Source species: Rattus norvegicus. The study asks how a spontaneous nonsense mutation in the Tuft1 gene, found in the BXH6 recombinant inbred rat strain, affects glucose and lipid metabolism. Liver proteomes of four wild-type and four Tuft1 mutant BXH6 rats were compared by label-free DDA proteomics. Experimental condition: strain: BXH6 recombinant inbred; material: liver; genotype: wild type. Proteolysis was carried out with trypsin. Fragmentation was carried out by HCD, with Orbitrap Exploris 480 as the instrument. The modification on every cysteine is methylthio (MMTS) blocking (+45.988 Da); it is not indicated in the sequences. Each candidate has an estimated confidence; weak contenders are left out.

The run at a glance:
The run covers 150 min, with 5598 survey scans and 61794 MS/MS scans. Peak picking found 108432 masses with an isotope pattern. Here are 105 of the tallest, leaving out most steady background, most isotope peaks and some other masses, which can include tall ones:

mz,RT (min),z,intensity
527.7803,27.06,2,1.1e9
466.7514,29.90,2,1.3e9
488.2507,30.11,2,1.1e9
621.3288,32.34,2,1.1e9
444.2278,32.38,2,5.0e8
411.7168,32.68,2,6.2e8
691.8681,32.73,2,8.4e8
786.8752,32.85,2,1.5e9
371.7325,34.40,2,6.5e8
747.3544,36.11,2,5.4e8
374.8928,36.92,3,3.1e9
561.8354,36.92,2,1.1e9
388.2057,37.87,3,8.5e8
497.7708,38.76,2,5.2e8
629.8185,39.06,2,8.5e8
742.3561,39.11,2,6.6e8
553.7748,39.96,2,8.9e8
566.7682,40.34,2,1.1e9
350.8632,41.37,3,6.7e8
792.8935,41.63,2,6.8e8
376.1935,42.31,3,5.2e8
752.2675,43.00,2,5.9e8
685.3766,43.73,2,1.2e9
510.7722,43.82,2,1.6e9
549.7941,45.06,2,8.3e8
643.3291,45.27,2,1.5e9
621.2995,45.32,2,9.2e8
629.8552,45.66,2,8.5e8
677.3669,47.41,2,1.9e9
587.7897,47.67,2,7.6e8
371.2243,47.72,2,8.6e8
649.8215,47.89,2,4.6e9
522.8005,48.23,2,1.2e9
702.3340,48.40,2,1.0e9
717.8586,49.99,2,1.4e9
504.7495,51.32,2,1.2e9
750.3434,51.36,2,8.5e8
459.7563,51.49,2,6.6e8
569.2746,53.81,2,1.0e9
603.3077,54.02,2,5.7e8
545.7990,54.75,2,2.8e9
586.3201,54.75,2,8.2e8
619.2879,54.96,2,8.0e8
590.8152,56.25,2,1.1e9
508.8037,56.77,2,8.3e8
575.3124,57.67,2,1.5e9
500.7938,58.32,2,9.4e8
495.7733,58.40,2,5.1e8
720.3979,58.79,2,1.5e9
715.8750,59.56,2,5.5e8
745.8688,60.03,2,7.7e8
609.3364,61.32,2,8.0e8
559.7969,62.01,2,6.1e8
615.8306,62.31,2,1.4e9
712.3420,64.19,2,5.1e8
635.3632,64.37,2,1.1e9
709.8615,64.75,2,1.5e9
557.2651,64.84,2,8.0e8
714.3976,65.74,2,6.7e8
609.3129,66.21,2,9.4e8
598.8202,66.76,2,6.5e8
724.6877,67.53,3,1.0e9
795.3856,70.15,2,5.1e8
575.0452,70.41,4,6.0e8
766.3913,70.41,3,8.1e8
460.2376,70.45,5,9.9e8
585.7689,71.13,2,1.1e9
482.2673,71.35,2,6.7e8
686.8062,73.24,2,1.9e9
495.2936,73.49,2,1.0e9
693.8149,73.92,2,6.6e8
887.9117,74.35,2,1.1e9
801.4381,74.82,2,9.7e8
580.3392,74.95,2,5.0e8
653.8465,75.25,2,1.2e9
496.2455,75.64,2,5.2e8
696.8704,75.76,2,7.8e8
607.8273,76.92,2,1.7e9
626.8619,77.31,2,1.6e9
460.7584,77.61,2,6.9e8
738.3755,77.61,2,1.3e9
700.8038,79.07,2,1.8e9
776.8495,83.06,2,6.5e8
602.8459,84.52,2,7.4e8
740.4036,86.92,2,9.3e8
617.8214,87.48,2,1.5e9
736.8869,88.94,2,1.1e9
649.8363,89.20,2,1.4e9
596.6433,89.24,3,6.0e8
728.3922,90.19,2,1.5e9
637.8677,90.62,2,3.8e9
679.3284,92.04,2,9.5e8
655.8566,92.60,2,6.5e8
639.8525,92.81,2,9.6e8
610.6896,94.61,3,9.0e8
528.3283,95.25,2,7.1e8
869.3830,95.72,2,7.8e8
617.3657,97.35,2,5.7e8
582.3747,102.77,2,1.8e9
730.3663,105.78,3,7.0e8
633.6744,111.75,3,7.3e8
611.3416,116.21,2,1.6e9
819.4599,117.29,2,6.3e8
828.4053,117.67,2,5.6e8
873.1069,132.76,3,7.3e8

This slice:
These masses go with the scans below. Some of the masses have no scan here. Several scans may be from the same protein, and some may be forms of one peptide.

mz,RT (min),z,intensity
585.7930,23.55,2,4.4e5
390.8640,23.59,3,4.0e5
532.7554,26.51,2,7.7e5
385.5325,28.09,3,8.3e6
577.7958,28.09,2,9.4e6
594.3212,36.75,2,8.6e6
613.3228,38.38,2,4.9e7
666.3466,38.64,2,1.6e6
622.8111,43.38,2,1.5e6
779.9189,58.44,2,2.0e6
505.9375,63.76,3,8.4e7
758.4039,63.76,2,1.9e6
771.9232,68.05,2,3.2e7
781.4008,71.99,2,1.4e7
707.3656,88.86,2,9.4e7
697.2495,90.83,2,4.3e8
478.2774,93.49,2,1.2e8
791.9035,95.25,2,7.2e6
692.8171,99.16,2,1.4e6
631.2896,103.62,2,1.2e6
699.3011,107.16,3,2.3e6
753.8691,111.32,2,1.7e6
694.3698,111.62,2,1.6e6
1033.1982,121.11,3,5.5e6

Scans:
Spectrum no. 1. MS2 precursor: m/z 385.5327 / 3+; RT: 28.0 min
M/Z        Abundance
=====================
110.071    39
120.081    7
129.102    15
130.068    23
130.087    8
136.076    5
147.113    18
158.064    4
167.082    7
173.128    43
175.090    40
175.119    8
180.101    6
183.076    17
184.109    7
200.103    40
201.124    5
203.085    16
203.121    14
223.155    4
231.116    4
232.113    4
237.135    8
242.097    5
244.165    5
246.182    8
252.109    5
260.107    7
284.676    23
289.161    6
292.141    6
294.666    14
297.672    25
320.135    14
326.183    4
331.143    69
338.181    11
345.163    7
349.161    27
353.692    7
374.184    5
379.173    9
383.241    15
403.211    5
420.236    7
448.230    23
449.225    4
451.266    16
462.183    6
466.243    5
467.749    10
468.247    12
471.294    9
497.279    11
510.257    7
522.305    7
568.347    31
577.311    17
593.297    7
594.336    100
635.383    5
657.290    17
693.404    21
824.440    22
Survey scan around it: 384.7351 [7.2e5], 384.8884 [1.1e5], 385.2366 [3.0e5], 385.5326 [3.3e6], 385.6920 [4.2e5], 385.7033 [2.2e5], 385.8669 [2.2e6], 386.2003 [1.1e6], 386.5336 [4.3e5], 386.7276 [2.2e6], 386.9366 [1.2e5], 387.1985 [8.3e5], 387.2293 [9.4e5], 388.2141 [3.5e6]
Peptide matches:
  MAQMVPNHVK, probability 99%
Protein: Epoxide hydrolase 1 (Ephx1, P07687)
Annotated peaks: 110.071: immonium H | 129.102: y1-H2O+ | 130.087: y1-NH3+ | 147.113: y1+ | 175.090: a2+ | 200.103: AQ internal | 203.085: b2+ | 203.121: MV-CO internal | 231.116: MV internal | 232.113: QM-CO internal | 237.135: HV internal | 246.182: y2+ | 252.109: NH internal | 260.107: QM internal | 289.161: y5-NH3++ | 297.672: y5++ | 331.143: b3+ | 349.161: PNH internal | 383.241: y3+ | 448.230: VPNH internal | 462.183: b4+ | 468.247: y8-NH3++ | 497.279: y4+ | 577.311: y5-NH3+ | 594.336: y5+ | 693.404: y6+ | 824.440: y7+

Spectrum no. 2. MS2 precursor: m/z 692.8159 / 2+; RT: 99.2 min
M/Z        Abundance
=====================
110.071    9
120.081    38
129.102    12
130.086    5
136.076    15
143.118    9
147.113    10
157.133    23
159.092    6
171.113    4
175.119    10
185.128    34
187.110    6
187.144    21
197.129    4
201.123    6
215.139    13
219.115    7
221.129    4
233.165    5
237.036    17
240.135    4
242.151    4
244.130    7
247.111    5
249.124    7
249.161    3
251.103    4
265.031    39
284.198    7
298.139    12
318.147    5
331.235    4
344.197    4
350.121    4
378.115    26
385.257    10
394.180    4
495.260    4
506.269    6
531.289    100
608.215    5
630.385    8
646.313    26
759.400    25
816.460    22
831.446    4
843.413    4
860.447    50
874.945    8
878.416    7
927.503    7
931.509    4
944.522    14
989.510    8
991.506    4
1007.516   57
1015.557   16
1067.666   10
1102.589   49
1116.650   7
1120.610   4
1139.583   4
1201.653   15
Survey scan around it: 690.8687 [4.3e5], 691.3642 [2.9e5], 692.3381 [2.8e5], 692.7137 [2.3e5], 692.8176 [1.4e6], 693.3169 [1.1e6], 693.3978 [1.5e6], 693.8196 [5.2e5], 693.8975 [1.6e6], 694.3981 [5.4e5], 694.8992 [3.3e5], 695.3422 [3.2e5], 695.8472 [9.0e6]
Peptide matches:
  DCIFTIDPSTAR, probability 99%
Protein: DIS3-like exonuclease 2 (Dis3l2, A0A0G2K6W6)
Annotated peaks: 120.081: immonium F | 175.119: y1+ | 187.144: TI-CO internal | 197.129: TI-H2O internal | 215.139: TI internal | 221.129: FT-CO internal | 237.036: a2+ | 249.124: FT internal | 265.031: b2+ | 350.121: a3+ | 378.115: b3+ | 495.260: y9-H2O++ | 531.289: y5+ | 608.215: b5-H2O+ | 646.313: y6+ | 759.400: y7+ | 843.413: y8-NH3+ | 860.447: y8+ | 989.510: y9-H2O+ | 1007.516: y9+ | 1102.589: y10-H2O+
Probably mixed in: ALVSAQWVAEALK/2 at m/z 693.39, with 147.113: y1+ | 185.128: b2+ | 284.198: b3+ | 331.235: y3+ | 630.385: y6+ | 816.460: y7+ | 944.522: y8+ | 1015.557: y9+ | 1201.653: y11+

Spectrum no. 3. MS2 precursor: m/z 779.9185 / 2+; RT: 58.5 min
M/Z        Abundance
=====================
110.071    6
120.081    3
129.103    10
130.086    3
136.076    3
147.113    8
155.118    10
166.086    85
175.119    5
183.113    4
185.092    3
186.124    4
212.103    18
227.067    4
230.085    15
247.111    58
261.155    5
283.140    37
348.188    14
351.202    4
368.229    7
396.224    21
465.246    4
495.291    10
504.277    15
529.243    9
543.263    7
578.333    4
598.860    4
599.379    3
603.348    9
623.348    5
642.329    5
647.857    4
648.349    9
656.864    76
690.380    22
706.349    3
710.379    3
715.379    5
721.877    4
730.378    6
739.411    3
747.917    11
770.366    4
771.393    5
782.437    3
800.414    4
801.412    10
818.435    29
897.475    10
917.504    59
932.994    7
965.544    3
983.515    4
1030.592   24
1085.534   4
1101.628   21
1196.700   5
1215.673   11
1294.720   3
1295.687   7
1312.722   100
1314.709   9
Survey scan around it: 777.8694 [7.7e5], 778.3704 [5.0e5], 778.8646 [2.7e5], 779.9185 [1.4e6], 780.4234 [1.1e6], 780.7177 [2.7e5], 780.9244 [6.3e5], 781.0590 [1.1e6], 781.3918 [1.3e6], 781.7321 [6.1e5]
Peptide matches:
  VM[+15.9949]PNAIVQSVGVSGGK, probability 99%
Protein: Apoptosis-inducing factor 1, mitochondrial (Aifm1, Q9JM53)
Annotated peaks: 129.103: y1-H2O+ | 130.086: y1-NH3+ | 147.113: y1+ | 183.113: b2-CH4SO+ | 186.124: y2-H2O+ | 212.103: PN internal | 247.111: b2+ | 261.155: y3+ | 283.140: PNA internal | 348.188: y4+ | 396.224: PNAI internal | 465.246: b5-CH4SO+ | 495.291: PNAIV internal | 504.277: y6+ | 529.243: b5+ | 578.333: b6-CH4SO+ | 603.348: y7+ | 623.348: PNAIVQ internal | 642.329: b6+ | 647.857: y14-H2O++ | 648.349: y14-NH3++ | 656.864: y14++ | 690.380: y8+ | 721.877: y15-NH3++ | 730.378: y15++ | 747.917: precursor-CH4SO++ | 801.412: y9-NH3+ | 818.435: y9+ | 917.504: y10+ | 1030.592: y11+ | 1101.628: y12+ | 1215.673: y13+ | 1294.720: y14-H2O+ | 1295.687: y14-NH3+ | 1312.722: y14+

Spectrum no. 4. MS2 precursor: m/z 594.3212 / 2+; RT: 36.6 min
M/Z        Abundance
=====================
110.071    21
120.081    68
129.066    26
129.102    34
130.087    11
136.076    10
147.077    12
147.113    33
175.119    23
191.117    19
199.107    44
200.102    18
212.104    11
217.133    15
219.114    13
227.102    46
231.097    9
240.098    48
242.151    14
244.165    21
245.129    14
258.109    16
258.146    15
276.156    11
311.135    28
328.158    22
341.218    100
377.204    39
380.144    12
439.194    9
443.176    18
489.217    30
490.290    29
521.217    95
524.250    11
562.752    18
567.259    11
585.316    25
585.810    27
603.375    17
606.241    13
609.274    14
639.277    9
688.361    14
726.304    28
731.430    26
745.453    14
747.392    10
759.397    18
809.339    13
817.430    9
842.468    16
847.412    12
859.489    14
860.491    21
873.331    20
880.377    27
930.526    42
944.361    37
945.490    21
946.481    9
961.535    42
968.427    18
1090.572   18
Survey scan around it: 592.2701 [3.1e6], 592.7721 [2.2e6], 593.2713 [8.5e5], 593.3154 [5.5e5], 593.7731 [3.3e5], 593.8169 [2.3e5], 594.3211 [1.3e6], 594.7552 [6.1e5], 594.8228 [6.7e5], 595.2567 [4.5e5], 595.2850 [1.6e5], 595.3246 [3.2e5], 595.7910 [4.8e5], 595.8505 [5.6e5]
Peptide matches:
  EQAQQILTEK, probability 99%
Protein: Golgin subfamily A member 4 (Golga4, Q5U4E6)
Annotated peaks: 129.102: y1-H2O+ | 130.087: y1-NH3+ | 147.113: y1+ | 240.098: b2-H2O+ | 258.109: b2+ | 258.146: y2-H2O+ | 276.156: y2+ | 311.135: b3-H2O+ | 377.204: y3+ | 439.194: b4-H2O+ | 490.290: y4+ | 567.259: b5-H2O+ | 585.316: precursor-H2O++ | 585.810: precursor-NH3++ | 603.375: y5+ | 731.430: y6+ | 842.468: y7-NH3+ | 859.489: y7+ | 930.526: y8+

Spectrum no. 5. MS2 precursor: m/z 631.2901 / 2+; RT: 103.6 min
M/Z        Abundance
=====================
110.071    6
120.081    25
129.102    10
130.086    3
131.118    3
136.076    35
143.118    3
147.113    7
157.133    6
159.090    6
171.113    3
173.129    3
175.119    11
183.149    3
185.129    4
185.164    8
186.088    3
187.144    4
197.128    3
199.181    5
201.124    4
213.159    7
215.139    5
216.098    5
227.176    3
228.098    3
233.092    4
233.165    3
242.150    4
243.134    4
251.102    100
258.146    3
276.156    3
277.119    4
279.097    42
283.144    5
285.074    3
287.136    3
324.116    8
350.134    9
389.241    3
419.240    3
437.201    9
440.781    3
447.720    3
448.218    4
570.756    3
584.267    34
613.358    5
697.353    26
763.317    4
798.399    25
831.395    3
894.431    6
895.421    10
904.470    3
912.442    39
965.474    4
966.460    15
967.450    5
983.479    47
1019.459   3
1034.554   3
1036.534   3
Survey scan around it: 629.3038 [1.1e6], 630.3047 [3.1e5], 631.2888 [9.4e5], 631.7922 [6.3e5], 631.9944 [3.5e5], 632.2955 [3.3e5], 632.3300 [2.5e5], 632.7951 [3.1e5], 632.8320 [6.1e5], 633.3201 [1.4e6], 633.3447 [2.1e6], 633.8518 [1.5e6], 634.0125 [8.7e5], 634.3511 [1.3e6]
Peptide matches:
  DYANTLFICR, probability 99%
Protein: DIS3-like exonuclease 2 (Dis3l2, A0A0G2K6W6)
Annotated peaks: 120.081: immonium F | 136.076: immonium Y | 175.119: y1+ | 186.088: AN internal | 187.144: TL-CO internal | 197.128: TL-H2O internal | 215.139: TL internal | 216.098: NT internal | 251.102: a2+ | 279.097: b2+ | 287.136: ANT internal | 324.116: y2+ | 350.134: b3+ | 437.201: y3+ | 447.720: y7-H2O++ | 584.267: y4+ | 697.353: y5+ | 798.399: y6+ | 894.431: y7-H2O+ | 895.421: y7-NH3+ | 912.442: y7+ | 965.474: y8-H2O+ | 966.460: y8-NH3+ | 983.479: y8+

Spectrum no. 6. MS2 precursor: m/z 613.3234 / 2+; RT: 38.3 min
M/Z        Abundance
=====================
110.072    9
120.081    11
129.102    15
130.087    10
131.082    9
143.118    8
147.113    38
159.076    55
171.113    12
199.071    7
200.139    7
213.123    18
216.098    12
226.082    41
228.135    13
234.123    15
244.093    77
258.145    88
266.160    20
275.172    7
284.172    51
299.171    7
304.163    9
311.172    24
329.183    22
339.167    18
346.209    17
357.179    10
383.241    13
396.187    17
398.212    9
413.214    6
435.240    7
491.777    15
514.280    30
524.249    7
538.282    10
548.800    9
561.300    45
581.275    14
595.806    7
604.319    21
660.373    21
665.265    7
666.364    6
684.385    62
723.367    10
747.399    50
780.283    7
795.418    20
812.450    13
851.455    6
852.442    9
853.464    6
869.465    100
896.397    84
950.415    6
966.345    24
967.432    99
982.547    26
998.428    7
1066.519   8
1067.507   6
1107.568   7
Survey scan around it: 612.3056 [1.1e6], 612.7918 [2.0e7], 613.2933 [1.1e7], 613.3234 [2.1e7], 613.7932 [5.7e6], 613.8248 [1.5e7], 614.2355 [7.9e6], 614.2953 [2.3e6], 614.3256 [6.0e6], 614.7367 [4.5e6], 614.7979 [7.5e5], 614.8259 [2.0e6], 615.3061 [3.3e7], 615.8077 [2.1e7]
Peptide matches:
  ENLGQGIMVHK, probability 99%
Protein: Epoxide hydrolase 1 (Ephx1, P07687)
Annotated peaks: 110.072: immonium H | 129.102: y1-H2O+ | 130.087: y1-NH3+ | 143.118: LG-CO internal | 147.113: y1+ | 171.113: LG internal | 200.139: NL-CO internal | 216.098: a2+ | 226.082: b2-H2O+ | 228.135: NL internal | 244.093: b2+ | 266.160: y2-H2O+ | 284.172: y2+ | 299.171: LGQ internal | 329.183: a3+ | 339.167: b3-H2O+ | 357.179: b3+ | 383.241: y3+ | 396.187: b4-H2O+ | 398.212: y7-NH3++ | 413.214: NLGQ internal | 435.240: y8++ | 491.777: y9++ | 514.280: y4+ | 524.249: b5-H2O+ | 548.800: y10++ | 604.319: precursor-H2O++ | 684.385: y6+ | 795.418: y7-NH3+ | 812.450: y7+ | 852.442: y8-NH3+ | 869.465: y8+ | 982.547: y9+
Probably mixed in: TGVACSVSQAQK/2 at m/z 612.79, with 159.076: b2+ | 258.145: b3+ | 275.172: y2+ | 346.209: y3+ | 561.300: y5+ | 747.399: y7+ | 896.397: y8+ | 967.432: y9+

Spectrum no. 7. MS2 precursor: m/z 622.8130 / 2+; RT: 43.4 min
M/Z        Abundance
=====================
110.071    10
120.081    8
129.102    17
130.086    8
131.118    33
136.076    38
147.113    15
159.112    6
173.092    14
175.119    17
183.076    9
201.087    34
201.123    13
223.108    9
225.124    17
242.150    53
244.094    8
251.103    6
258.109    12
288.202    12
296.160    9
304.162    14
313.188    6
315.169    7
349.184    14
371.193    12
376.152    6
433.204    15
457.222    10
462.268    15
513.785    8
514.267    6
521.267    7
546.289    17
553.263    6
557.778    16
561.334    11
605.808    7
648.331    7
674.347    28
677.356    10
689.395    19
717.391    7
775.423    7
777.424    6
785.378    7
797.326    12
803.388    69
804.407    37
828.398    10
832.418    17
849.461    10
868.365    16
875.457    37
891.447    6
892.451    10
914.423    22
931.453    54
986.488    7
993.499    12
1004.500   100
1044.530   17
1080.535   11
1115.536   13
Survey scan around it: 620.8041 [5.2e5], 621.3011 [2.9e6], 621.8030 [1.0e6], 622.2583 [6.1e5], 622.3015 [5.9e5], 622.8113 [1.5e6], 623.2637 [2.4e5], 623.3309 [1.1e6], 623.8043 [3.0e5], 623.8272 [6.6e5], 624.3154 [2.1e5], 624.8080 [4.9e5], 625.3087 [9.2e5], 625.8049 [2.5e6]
Peptide matches:
  EALQEQLEER, probability 99%
Protein: Golgin subfamily A member 4 (Golga4, Q5U4E6)
Annotated peaks: 173.092: a2+ | 175.119: y1+ | 183.076: b2-H2O+ | 201.087: b2+ | 296.160: b3-H2O+ | 304.162: y2+ | 313.188: ALQ internal | 433.204: y3+ | 457.222: y7-H2O++ | 546.289: y4+ | 553.263: b5-H2O+ | 674.347: y5+ | 785.378: y6-H2O+ | 803.388: y6+ | 914.423: y7-NH3+ | 931.453: y7+ | 1044.530: y8+
Probably mixed in: LQEADQVLSSR/2 at m/z 623.33, with 242.150: b2+ | 349.184: y3+ | 371.193: b3+ | 462.268: y4+ | 561.334: y5+ | 689.395: y6+ | 875.457: y8+ | 1004.500: y9+

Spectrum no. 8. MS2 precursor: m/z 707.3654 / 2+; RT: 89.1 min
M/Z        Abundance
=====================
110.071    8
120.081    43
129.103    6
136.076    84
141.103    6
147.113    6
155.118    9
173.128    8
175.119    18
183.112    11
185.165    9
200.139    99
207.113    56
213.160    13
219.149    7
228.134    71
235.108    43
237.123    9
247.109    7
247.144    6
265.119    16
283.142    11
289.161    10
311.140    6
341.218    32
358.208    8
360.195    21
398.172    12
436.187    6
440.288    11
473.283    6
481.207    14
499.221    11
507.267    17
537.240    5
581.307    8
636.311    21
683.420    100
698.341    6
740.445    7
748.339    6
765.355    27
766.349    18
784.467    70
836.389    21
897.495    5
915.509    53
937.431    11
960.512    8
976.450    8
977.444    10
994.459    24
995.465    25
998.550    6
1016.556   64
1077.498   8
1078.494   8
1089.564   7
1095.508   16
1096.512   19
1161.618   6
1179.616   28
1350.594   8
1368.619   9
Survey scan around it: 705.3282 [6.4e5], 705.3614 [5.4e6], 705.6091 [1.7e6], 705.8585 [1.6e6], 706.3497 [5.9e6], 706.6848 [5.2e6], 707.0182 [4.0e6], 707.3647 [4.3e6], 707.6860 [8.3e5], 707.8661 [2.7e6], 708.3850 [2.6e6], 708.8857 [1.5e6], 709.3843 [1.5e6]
Peptide matches:
  SFYTMTPLLGQR, probability 99%
Protein: Epoxide hydrolase 1 (Ephx1, P07687)
Annotated peaks: 120.081: immonium F | 136.076: immonium Y | 175.119: y1+ | 207.113: a2+ | 235.108: b2+ | 237.123: YT-CO internal | 247.109: YT-H2O internal | 265.119: YT internal | 283.142: FY-CO internal | 311.140: FY internal | 360.195: y3+ | 398.172: b3+ | 473.283: y4+ | 481.207: b4-H2O+ | 499.221: b4+ | 581.307: y10-H2O++ | 683.420: y6+ | 784.467: y7+ | 897.495: y8-H2O+ | 915.509: y8+ | 998.550: y9-H2O+ | 1016.556: y9+ | 1161.618: y10-H2O+ | 1179.616: y10+

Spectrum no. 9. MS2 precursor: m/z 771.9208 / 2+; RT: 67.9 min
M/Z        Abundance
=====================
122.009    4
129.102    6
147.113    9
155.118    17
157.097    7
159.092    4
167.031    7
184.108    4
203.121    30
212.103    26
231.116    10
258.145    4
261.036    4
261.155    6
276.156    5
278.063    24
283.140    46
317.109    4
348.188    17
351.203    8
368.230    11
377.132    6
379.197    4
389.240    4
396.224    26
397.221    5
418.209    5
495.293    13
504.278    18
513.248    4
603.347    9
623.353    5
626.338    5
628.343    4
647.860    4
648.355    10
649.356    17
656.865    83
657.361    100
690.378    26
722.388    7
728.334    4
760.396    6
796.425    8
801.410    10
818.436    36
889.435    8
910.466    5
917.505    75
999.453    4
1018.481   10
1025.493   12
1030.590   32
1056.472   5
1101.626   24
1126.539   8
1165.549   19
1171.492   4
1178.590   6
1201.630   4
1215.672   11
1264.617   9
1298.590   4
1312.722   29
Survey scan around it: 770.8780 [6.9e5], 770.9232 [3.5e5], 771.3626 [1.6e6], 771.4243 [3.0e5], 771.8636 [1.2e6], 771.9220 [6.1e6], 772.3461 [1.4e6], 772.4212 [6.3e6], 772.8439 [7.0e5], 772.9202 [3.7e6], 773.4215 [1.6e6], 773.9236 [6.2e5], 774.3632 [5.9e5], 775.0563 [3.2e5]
Compared with scan 3, the neutral mass is about 16.00 Da lighter. The peaks in common include that scan's y8+, y9+, y10+, y11+, y12+, y13+, y14+ and y14++. Shifted by that mass, divided by the ion's charge: scan 3's b2+ to 231.116, b5+ to 513.248, b6+ to 626.338, y15++ to 722.388.
Peptide matches:
  VMPNAIVQSVGVSGGK, probability 99%
Protein: Apoptosis-inducing factor 1, mitochondrial (Aifm1, Q9JM53)
Annotated peaks: 129.102: y1-H2O+ | 147.113: y1+ | 157.097: VG internal | 184.108: PN-CO internal | 203.121: a2+ | 212.103: PN internal | 231.116: b2+ | 261.155: y3+ | 283.140: PNA internal | 348.188: y4+ | 396.224: PNAI internal | 495.293: PNAIV internal | 504.278: y6+ | 513.248: b5+ | 603.347: y7+ | 623.353: PNAIVQ internal | 626.338: b6+ | 647.860: y14-H2O++ | 648.355: y14-NH3++ | 656.865: y14++ | 657.361: y14++ iso1 | 690.378: y8+ | 722.388: y15++ | 801.410: y9-NH3+ | 818.436: y9+ | 917.505: y10+ | 1030.590: y11+ | 1101.626: y12+ | 1215.672: y13+ | 1312.722: y14+
Probably mixed in: CQVFEETQIGGER/2 at m/z 771.34, with 278.063: b2+ | 377.132: b3+ | 760.396: y7+ | 889.435: y8+ | 1018.481: y9+ | 1165.549: y10+ | 1264.617: y11+

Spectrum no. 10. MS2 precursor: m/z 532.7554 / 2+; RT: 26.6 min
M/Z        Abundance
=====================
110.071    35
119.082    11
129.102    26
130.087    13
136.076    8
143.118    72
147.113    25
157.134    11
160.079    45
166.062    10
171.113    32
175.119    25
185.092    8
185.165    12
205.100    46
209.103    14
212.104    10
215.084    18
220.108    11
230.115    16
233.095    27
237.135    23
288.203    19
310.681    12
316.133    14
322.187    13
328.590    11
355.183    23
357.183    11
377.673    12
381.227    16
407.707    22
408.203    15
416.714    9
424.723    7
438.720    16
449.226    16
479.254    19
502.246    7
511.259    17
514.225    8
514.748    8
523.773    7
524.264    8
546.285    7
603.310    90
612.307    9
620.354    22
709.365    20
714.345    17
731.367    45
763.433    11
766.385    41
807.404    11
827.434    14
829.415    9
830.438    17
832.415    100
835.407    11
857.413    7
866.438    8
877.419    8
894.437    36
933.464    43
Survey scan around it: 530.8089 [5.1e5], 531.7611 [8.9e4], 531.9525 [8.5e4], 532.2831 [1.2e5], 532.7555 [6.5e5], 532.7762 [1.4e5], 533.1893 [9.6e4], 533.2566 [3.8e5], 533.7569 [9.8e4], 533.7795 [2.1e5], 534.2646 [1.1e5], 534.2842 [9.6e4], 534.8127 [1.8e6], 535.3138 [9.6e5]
Peptide matches:
  MTTQGEELR, probability 99%
Protein: Golgin subfamily A member 4 (Golga4, Q5U4E6)
Annotated peaks: 175.119: y1+ | 205.100: a2+ | 215.084: b2-H2O+ | 233.095: b2+ | 288.203: y2+ | 316.133: b3-H2O+ | 357.183: y6-H2O++ | 407.707: y7-H2O++ | 408.203: y7-NH3++ | 416.714: y7++ | 546.285: y4+ | 603.310: y5+ | 714.345: y6-NH3+ | 731.367: y6+ | 832.415: y7+ | 933.464: y8+

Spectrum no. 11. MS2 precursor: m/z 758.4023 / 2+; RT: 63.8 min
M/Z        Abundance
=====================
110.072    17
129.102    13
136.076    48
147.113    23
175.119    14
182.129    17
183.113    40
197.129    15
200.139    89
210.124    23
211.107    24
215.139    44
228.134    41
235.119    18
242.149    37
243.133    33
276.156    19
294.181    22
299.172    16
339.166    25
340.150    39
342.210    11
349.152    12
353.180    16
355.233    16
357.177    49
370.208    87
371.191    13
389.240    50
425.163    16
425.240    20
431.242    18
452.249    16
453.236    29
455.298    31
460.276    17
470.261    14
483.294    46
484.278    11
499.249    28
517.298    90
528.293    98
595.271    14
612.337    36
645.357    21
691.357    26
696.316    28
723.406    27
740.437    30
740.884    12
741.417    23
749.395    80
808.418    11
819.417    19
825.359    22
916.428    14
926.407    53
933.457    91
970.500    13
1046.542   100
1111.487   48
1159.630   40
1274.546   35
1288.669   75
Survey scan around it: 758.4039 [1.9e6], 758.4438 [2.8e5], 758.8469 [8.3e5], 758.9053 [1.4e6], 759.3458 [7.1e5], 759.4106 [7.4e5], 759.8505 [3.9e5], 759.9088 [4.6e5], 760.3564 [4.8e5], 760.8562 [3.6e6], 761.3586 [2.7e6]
Peptide matches:
  QVEILNQYPHFK, probability 99%
Protein: Epoxide hydrolase 1 (Ephx1, P07687)
Annotated peaks: 110.072: immonium H | 129.102: y1-H2O+ | 136.076: immonium Y | 147.113: y1+ | 200.139: a2+ | 210.124: b2-H2O+ | 211.107: b2-NH3+ | 215.139: EI-CO internal | 228.134: b2+ | 235.119: PH internal | 243.133: EI internal | 294.181: y2+ | 339.166: b3-H2O+ | 340.150: b3-NH3+ | 357.177: b3+ | 431.242: y3+ | 452.249: b4-H2O+ | 453.236: b4-NH3+ | 470.261: b4+ | 528.293: y4+ | 691.357: y5+ | 749.395: precursor-H2O++ | 808.418: b7-NH3+ | 819.417: y6+ | 916.428: y7-NH3+ | 933.457: y7+ | 970.500: b8-H2O+ | 1046.542: y8+ | 1159.630: y9+ | 1288.669: y10+

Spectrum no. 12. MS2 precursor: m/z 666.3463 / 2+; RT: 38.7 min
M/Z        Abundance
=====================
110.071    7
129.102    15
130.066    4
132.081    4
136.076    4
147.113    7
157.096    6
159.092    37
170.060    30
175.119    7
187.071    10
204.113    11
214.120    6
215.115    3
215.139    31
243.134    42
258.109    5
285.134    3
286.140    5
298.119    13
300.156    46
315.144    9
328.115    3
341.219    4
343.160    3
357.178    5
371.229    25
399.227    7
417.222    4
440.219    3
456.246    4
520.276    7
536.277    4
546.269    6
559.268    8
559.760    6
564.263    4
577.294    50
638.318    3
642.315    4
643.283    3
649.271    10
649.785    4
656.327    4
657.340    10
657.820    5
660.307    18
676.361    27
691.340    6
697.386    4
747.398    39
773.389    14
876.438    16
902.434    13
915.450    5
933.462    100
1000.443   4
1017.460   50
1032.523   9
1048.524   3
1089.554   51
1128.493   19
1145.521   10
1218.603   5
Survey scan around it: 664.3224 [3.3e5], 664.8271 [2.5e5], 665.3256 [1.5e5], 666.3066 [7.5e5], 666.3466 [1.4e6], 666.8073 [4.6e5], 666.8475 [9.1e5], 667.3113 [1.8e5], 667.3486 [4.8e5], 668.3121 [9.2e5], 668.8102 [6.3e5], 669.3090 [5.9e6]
Peptide matches:
  LEGVGEAVGGGTSAK, probability 99%
Protein: Golgin subfamily A member 4 (Golga4, Q5U4E6)
Annotated peaks: 129.102: y1-H2O+ | 147.113: y1+ | 157.096: GV internal | 187.071: EG internal | 214.120: GVG internal | 215.139: a2+ | 243.134: b2+ | 258.109: GEA internal | 286.140: EGV internal | 300.156: b3+ | 343.160: EGVG internal | 357.178: VGEA internal | 371.229: a4+ | 399.227: b4+ | 456.246: b5+ | 520.276: y6+ | 536.277: y13-H2O++ | 577.294: y7+ | 638.318: b7-H2O+ | 656.327: b7+ | 657.340: precursor-H2O++ | 657.820: precursor-NH3++ | 676.361: y8+ | 747.398: y9+ | 876.438: y10+ | 915.450: y11-H2O+ | 933.462: y11+ | 1032.523: y12+ | 1089.554: y13+ | 1218.603: y14+

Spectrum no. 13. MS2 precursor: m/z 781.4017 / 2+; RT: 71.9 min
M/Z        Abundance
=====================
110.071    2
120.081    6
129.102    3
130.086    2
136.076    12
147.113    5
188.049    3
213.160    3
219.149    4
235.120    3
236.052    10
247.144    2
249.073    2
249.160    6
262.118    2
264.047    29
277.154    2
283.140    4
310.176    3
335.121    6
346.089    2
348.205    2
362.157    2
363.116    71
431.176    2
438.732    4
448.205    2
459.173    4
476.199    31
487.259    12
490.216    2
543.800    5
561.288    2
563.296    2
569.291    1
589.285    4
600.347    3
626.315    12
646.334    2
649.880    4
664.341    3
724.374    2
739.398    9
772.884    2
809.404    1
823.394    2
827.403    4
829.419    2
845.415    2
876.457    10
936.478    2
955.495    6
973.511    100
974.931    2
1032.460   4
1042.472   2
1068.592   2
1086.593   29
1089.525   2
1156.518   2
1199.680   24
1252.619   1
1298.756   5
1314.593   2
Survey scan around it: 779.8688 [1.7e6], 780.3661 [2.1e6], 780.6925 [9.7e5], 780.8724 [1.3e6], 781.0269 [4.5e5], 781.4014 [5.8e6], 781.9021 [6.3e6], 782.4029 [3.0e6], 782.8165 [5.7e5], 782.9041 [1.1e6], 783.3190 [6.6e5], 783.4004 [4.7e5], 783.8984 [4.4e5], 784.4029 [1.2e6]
Peptide matches:
  NCVILPHIGSATYK, probability 99%
Protein: Glyoxylate reductase/hydroxypyruvate reductase (Grhpr, A0A8J8XIM5)
Annotated peaks: 110.071: immonium H | 129.102: y1-H2O+ | 130.086: y1-NH3+ | 136.076: immonium Y | 147.113: y1+ | 213.160: VI internal | 235.120: PH internal | 236.052: a2+ | 249.073: CV internal | 264.047: b2+ | 310.176: y2+ | 335.121: a3+ | 346.089: b3-NH3+ | 348.205: LPH internal | 362.157: CVI internal | 363.116: b3+ | 438.732: y8++ | 448.205: a4+ | 459.173: b4-NH3+ | 476.199: b4+ | 487.259: y9++ | 543.800: y10++ | 561.288: a5+ | 563.296: PHIGSA internal | 569.291: y5+ | 589.285: b5+ | 600.347: y11++ | 626.315: y6+ | 649.880: y12++ | 724.374: y13++ | 739.398: y7+ | 772.884: precursor-NH3++ | 823.394: b7+ | 876.457: y8+ | 936.478: b8+ | 955.495: y9-H2O+ | 973.511: y9+ | 1068.592: y10-H2O+ | 1086.593: y10+ | 1199.680: y11+ | 1252.619: b12+ | 1298.756: y12+

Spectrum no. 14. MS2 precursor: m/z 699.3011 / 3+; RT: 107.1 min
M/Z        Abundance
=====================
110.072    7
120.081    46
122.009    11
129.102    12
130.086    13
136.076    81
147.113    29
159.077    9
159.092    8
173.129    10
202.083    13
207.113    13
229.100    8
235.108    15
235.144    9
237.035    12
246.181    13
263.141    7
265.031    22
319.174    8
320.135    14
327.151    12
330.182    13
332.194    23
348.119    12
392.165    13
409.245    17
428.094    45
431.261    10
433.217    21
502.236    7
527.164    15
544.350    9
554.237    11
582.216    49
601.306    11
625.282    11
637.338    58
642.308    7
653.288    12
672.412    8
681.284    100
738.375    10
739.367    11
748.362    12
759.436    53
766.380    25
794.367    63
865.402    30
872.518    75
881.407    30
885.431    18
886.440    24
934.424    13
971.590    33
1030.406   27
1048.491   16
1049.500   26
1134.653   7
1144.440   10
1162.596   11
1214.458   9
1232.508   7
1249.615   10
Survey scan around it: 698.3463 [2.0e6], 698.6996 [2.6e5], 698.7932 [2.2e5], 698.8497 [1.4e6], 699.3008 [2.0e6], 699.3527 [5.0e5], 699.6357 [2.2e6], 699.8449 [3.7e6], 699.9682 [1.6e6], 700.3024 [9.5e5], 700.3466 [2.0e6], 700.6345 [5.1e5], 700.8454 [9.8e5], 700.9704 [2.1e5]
Peptide matches:
  [-17.0265]-QAHLCVLASNCDEPMYVK, probability 99%
Protein: Small ribosomal subunit protein eS12 (Rps12, P63324)
Annotated peaks: 110.072: immonium H | 129.102: y1-H2O+ | 130.086: y1-NH3+ | 136.076: immonium Y | 147.113: y1+ | 159.077: AS internal | 202.083: SN internal | 229.100: PM internal | 235.144: YV-CO internal | 246.181: y2+ | 263.141: YV internal | 319.174: y5++ | 320.135: b3+ | 392.165: PMY internal | 409.245: y3+ | 433.217: b4+ | 582.216: b5+ | 637.338: y5+ | 653.288: a6+ | 681.284: b6+ | 748.362: y6-H2O+ | 766.380: y6+ | 794.367: b7+ | 865.402: b8+ | 881.407: y7+ | 934.424: b9-H2O+ | 1030.406: y8+ | 1144.440: y9+ | 1214.458: y10-NH3+
Probably mixed in: DCYVLSQLVGQK/2 at m/z 699.84, with 265.031: b2+ | 332.194: y3+ | 428.094: b3+ | 431.261: y4+ | 527.164: b4+ | 759.436: y7+ | 872.518: y8+ | 971.590: y9+ | 1134.653: y10+

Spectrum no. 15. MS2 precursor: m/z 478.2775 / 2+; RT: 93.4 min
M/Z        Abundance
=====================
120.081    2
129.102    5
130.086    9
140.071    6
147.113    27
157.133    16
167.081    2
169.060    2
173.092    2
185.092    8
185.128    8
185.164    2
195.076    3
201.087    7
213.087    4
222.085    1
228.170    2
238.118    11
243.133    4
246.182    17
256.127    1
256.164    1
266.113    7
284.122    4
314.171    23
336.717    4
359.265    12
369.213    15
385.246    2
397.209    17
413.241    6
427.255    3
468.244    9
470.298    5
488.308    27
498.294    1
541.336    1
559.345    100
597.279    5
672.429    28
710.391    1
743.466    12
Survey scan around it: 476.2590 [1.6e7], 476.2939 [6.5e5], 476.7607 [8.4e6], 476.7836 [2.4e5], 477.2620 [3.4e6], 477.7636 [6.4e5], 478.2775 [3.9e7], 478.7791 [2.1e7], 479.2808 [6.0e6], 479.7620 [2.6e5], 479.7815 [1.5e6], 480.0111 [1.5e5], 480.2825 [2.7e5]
Peptide matches:
  [-17.0265]-QTALAELVK, probability 99%
Protein: Albumin (Alb, P02770)
Annotated peaks: 129.102: y1-H2O+ | 130.086: y1-NH3+ | 147.113: y1+ | 157.133: AL-CO internal | 173.092: TA internal | 185.092: a2+ | 185.128: AL internal | 195.076: b2-H2O+ | 201.087: AE internal | 213.087: b2+ | 228.170: y2-H2O+ | 243.133: EL internal | 246.182: y2+ | 256.127: a3+ | 256.164: ALA internal | 266.113: b3-H2O+ | 284.122: b3+ | 314.171: LAE internal | 336.717: y6++ | 359.265: y3+ | 369.213: a4+ | 397.209: b4+ | 413.241: AELV internal | 427.255: LAEL internal | 468.244: b5+ | 470.298: y4-H2O+ | 488.308: y4+ | 541.336: y5-H2O+ | 559.345: y5+ | 672.429: y6+ | 743.466: y7+

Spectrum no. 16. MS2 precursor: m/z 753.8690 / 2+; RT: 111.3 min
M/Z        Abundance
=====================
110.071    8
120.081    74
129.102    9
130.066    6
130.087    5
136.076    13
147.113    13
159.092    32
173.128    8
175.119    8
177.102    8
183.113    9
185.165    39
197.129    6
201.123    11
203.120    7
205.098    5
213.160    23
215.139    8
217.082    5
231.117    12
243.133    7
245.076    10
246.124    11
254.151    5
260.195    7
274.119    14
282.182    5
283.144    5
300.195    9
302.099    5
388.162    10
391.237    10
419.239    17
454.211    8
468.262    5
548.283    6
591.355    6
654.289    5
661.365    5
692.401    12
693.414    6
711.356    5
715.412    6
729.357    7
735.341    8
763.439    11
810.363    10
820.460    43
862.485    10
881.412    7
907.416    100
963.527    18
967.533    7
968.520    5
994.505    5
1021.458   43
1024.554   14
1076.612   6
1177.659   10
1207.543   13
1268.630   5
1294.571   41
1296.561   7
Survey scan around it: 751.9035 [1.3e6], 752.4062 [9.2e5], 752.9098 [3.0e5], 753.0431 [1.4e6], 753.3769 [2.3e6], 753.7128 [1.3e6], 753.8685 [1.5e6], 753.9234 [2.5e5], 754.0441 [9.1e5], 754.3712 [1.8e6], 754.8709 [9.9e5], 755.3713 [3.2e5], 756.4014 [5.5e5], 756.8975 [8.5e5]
Peptide matches:
  LVSWNPCLEPFR, probability 99%
Protein: Biotinidase (Btd, Q5FVF9)
Annotated peaks: 120.081: immonium F | 159.092: immonium W | 175.119: y1+ | 185.165: a2+ | 213.160: b2+ | 215.139: LE-CO internal | 243.133: LE internal | 246.124: SW-CO internal | 274.119: SW internal | 282.182: b3-H2O+ | 300.195: b3+ | 388.162: SWN internal | 419.239: y3+ | 454.211: y7++ | 468.262: b4-H2O+ | 548.283: y4+ | 661.365: y5+ | 810.363: y6+ | 907.416: y7+ | 1021.458: y8+ | 1207.543: y9+ | 1294.571: y10+
Probably mixed in: LSATSTWLEDEGFGATTVMLK/3 at m/z 753.04, with 147.113: y1+ | 201.123: b2+ | 260.195: y2+ | 391.237: y3+ | 591.355: y5+ | 692.401: y6+ | 763.439: y7+ | 820.460: y8+ | 967.533: y9+ | 1024.554: y10+

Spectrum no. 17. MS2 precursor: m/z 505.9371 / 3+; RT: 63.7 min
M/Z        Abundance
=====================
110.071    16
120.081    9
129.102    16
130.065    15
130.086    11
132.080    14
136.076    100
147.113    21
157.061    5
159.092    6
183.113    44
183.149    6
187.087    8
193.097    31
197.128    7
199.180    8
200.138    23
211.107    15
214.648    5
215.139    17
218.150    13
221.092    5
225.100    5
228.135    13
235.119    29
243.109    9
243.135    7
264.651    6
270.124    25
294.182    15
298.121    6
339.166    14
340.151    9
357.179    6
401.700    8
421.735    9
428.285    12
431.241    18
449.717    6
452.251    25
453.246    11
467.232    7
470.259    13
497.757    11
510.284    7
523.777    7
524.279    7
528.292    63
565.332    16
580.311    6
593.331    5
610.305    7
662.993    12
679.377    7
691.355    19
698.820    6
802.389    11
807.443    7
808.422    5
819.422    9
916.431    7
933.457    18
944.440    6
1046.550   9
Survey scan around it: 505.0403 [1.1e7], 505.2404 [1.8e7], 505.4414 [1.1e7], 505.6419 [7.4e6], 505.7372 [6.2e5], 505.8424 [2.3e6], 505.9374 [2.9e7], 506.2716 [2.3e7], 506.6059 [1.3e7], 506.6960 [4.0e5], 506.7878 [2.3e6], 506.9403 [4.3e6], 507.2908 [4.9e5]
The same neutral mass as scan 11, at another charge and at about the same time. The peaks in common include that scan's y1+, y2+, y3+, y4+, y5+, y6+, y7+ and y8+.
Peptide matches:
  QVEILNQYPHFK, probability 99%
Protein: Epoxide hydrolase 1 (Ephx1, P07687)
Annotated peaks: 110.071: immonium H | 120.081: immonium F | 129.102: y1-H2O+ | 130.086: y1-NH3+ | 136.076: immonium Y | 147.113: y1+ | 200.138: a2+ | 211.107: b2-NH3+ | 215.139: EI-CO internal | 228.135: b2+ | 235.119: PH internal | 243.109: NQ internal | 243.135: EI internal | 264.651: y4++ | 294.182: y2+ | 339.166: b3-H2O+ | 340.151: b3-NH3+ | 357.179: b3+ | 401.700: y6-NH3++ | 431.241: y3+ | 452.251: b4-H2O+ | 467.232: y7++ | 470.259: b4+ | 510.284: y4-H2O+ | 523.777: y8++ | 524.279: y8++ iso1 | 528.292: y4+ | 565.332: b5-H2O+ | 580.311: y9++ | 679.377: b6-H2O+ | 691.355: y5+ | 802.389: y6-NH3+ | 807.443: b7-H2O+ | 808.422: b7-NH3+ | 819.422: y6+ | 916.431: y7-NH3+ | 933.457: y7+ | 1046.550: y8+

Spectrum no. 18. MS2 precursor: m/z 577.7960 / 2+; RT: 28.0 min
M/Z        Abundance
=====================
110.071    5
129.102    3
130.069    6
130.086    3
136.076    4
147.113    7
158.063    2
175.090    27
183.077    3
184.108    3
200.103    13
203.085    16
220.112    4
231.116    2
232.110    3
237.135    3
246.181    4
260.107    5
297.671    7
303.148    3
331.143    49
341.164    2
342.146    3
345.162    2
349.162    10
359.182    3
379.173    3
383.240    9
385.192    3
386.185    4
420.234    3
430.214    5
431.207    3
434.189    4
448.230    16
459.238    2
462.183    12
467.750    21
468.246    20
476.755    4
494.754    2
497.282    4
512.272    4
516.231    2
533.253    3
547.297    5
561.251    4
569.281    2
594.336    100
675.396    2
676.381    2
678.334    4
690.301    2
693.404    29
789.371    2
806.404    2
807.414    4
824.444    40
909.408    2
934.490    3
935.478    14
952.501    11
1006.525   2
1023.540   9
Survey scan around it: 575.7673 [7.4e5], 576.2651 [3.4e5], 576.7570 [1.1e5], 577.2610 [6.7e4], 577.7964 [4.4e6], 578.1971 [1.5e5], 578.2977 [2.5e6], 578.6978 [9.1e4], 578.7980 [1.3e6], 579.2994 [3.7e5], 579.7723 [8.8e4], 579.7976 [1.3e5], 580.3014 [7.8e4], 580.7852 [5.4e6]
The same neutral mass as scan 1, at another charge and at about the same time. Recurring here: scan 1's y1+, y2+, y3+, y4+, y5+, y5++, y6+ and y7+.
Peptide matches:
  MAQMVPNHVK, probability 99%
Protein: Epoxide hydrolase 1 (Ephx1, P07687)
Annotated peaks: 110.071: immonium H | 129.102: y1-H2O+ | 130.086: y1-NH3+ | 147.113: y1+ | 175.090: a2+ | 200.103: AQ internal | 203.085: b2+ | 231.116: MV internal | 232.110: QM-CO internal | 237.135: HV internal | 246.181: y2+ | 260.107: QM internal | 297.671: y5++ | 303.148: a3+ | 331.143: b3+ | 349.162: PNH internal | 383.240: y3+ | 430.214: AQMV internal | 434.189: a4+ | 448.230: VPNH internal | 462.183: b4+ | 468.246: y8-NH3++ | 476.755: y8++ | 497.282: y4+ | 512.272: y9++ | 533.253: a5+ | 561.251: b5+ | 569.281: precursor-NH3++ | 594.336: y5+ | 676.381: y6-NH3+ | 693.404: y6+ | 807.414: y7-NH3+ | 824.444: y7+ | 909.408: b8+ | 935.478: y8-NH3+ | 952.501: y8+ | 1023.540: y9+

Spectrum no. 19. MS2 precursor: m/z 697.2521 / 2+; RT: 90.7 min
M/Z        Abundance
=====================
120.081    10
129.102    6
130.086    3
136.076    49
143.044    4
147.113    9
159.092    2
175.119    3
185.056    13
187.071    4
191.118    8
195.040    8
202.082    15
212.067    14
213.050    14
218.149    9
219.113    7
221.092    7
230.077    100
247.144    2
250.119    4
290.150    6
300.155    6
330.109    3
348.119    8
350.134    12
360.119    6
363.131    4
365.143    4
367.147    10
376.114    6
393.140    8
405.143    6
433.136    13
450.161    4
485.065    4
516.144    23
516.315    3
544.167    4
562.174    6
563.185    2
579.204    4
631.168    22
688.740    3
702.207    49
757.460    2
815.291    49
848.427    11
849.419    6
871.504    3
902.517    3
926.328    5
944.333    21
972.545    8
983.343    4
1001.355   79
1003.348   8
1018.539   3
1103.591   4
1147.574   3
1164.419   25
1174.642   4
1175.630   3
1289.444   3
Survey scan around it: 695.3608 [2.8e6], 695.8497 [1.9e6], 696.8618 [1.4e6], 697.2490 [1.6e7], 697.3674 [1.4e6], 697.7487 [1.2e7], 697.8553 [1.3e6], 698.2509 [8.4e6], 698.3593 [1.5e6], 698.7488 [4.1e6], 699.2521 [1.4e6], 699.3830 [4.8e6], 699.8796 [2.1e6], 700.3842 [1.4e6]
Peptide matches:
  DNYGELADCCAK, probability 99%
Protein: Albumin (Alb, P02770)
Annotated peaks: 129.102: y1-H2O+ | 130.086: y1-NH3+ | 136.076: immonium Y | 147.113: y1+ | 187.071: GE internal | 202.082: a2+ | 212.067: b2-H2O+ | 213.050: b2-NH3+ | 218.149: y2+ | 221.092: YG internal | 230.077: b2+ | 300.155: GEL internal | 350.134: YGE internal | 365.143: a3+ | 367.147: y3+ | 376.114: b3-NH3+ | 393.140: b3+ | 433.136: b4-NH3+ | 450.161: b4+ | 485.065: ADCC internal | 516.144: y4+ | 562.174: b5-NH3+ | 579.204: b5+ | 631.168: y5+ | 688.740: precursor-NH3++ | 702.207: y6+ | 815.291: y7+ | 926.328: y8-H2O+ | 944.333: y8+ | 983.343: y9-H2O+ | 1001.355: y9+ | 1164.419: y10+

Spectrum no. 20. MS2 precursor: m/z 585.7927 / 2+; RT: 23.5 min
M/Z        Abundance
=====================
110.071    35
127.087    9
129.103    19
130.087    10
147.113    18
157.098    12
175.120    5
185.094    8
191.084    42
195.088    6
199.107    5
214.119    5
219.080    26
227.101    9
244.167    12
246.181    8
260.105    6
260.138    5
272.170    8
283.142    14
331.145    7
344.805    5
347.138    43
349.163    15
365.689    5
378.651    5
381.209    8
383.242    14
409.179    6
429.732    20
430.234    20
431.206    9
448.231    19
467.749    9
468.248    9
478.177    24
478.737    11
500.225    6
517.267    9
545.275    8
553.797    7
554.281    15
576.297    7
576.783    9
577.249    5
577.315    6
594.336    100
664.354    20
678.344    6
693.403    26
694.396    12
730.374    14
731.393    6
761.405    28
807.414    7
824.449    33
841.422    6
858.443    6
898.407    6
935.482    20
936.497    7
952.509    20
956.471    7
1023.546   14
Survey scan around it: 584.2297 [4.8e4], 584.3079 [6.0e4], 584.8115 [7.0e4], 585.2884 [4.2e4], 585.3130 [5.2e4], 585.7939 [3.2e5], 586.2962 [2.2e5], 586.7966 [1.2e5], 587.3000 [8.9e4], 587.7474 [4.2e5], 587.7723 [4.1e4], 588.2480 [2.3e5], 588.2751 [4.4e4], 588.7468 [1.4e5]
Relative to scan 18, the neutral mass is about 15.99 Da heavier. The peaks in common include scan 18's y1+, y2+, y3+, y5+, y6+, y7+, y8+ and y9+. Moved by the same mass: that scan's b2+ to 219.080, b3+ to 347.138, b4+ to 478.177, b5+ to 577.249.
Peptide matches:
  M[+15.9949]AQMVPNHVK, probability 99%
Protein: Epoxide hydrolase 1 (Ephx1, P07687)
Annotated peaks: 110.071: immonium H | 129.103: y1-H2O+ | 130.087: y1-NH3+ | 147.113: y1+ | 191.084: a2+ | 219.080: b2+ | 246.181: y2+ | 260.105: QM internal | 283.142: b3-CH4SO+ | 331.145: AQM internal | 347.138: b3+ | 349.163: PNH internal | 383.242: y3+ | 448.231: VPNH internal | 468.248: y8-NH3++ | 478.177: b4+ | 553.797: precursor-CH4SO++ | 576.783: precursor-H2O++ | 577.249: b5+ | 577.315: y5-NH3+ | 594.336: y5+ | 693.403: y6+ | 807.414: y7-NH3+ | 824.449: y7+ | 935.482: y8-NH3+ | 952.509: y8+ | 1023.546: y9+

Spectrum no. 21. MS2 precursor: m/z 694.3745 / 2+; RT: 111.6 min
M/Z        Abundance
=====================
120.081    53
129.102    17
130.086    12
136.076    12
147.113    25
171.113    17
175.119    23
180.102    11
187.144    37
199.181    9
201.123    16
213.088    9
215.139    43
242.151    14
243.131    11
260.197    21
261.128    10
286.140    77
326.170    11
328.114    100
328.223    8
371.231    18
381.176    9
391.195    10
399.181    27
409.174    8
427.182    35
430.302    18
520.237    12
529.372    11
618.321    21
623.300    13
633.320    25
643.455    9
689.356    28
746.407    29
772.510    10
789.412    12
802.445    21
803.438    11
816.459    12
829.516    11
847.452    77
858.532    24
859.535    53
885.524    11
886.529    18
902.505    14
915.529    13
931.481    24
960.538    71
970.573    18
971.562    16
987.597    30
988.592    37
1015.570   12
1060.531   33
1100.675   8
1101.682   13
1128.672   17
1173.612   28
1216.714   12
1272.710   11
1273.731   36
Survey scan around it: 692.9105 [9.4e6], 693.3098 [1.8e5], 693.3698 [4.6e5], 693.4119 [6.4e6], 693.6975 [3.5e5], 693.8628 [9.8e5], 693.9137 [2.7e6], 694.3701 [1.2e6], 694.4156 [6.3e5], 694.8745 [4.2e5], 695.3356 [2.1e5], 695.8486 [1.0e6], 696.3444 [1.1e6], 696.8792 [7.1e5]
Peptide matches:
  TLLEELASQLDR, probability 99%
Protein: Golgin subfamily A member 4 (Golga4, Q5U4E6)
Annotated peaks: 175.119: y1+ | 187.144: a2+ | 215.139: b2+ | 328.223: b3+ | 618.321: y5+ | 689.356: y6+ | 802.445: y7+ | 931.481: y8+ | 1060.531: y9+ | 1173.612: y10+
Probably mixed in: IGDLQSEIVGLLK/2 at m/z 692.91, with 147.113: y1+ | 171.113: b2+ | 260.197: y2+ | 286.140: b3+ | 430.302: y4+ | 529.372: y5+ | 858.532: y8+

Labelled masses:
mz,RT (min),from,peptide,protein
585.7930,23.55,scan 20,M[+15.9949]AQMVPNHVK,Ephx1
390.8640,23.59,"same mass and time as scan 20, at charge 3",M[+15.9949]AQMVPNHVK,Ephx1
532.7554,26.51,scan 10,MTTQGEELR,Golga4
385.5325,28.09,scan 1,MAQMVPNHVK,Ephx1
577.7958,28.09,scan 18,MAQMVPNHVK,Ephx1
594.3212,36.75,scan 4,EQAQQILTEK,Golga4
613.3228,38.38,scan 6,ENLGQGIMVHK,Ephx1
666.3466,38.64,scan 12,LEGVGEAVGGGTSAK,Golga4
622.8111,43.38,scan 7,EALQEQLEER,Golga4
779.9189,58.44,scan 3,VM[+15.9949]PNAIVQSVGVSGGK,Aifm1
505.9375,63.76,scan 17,QVEILNQYPHFK,Ephx1
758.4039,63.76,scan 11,QVEILNQYPHFK,Ephx1
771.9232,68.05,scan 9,VMPNAIVQSVGVSGGK,Aifm1
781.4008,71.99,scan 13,NCVILPHIGSATYK,Grhpr
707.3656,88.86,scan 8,SFYTMTPLLGQR,Ephx1
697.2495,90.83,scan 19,DNYGELADCCAK,Alb
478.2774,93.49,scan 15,[-17.0265]-QTALAELVK,Alb
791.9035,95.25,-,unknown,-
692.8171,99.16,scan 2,DCIFTIDPSTAR,Dis3l2
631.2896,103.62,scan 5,DYANTLFICR,Dis3l2
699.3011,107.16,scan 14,[-17.0265]-QAHLCVLASNCDEPMYVK,Rps12
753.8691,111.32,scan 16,LVSWNPCLEPFR,Btd
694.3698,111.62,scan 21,TLLEELASQLDR,Golga4
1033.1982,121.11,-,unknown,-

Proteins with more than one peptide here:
- Scans 1, 6, 8, 11, 17, 18 and 20: 4 peptides of Epoxide hydrolase 1 (Ephx1, P07687). These scans cover residues 106-117, 235-244, 256-267 and 376-386 of its 455 residues.
- Scans 2 and 5: 2 peptides of DIS3-like exonuclease 2 (Dis3l2, A0A0G2K6W6). These scans cover residues 307-316 and 389-400 of its 890 residues.
- Scans 4, 7, 10, 12 and 21: 5 peptides of Golgin subfamily A member 4 (Golga4, Q5U4E6). These scans cover residues 312-326, 364-373, 441-449, 942-951 and 1249-1260 of its 2259 residues.
- Scans 15 and 19: 2 peptides of Albumin (Alb, P02770). These scans cover residues 106-117 and 550-558 of its 608 residues.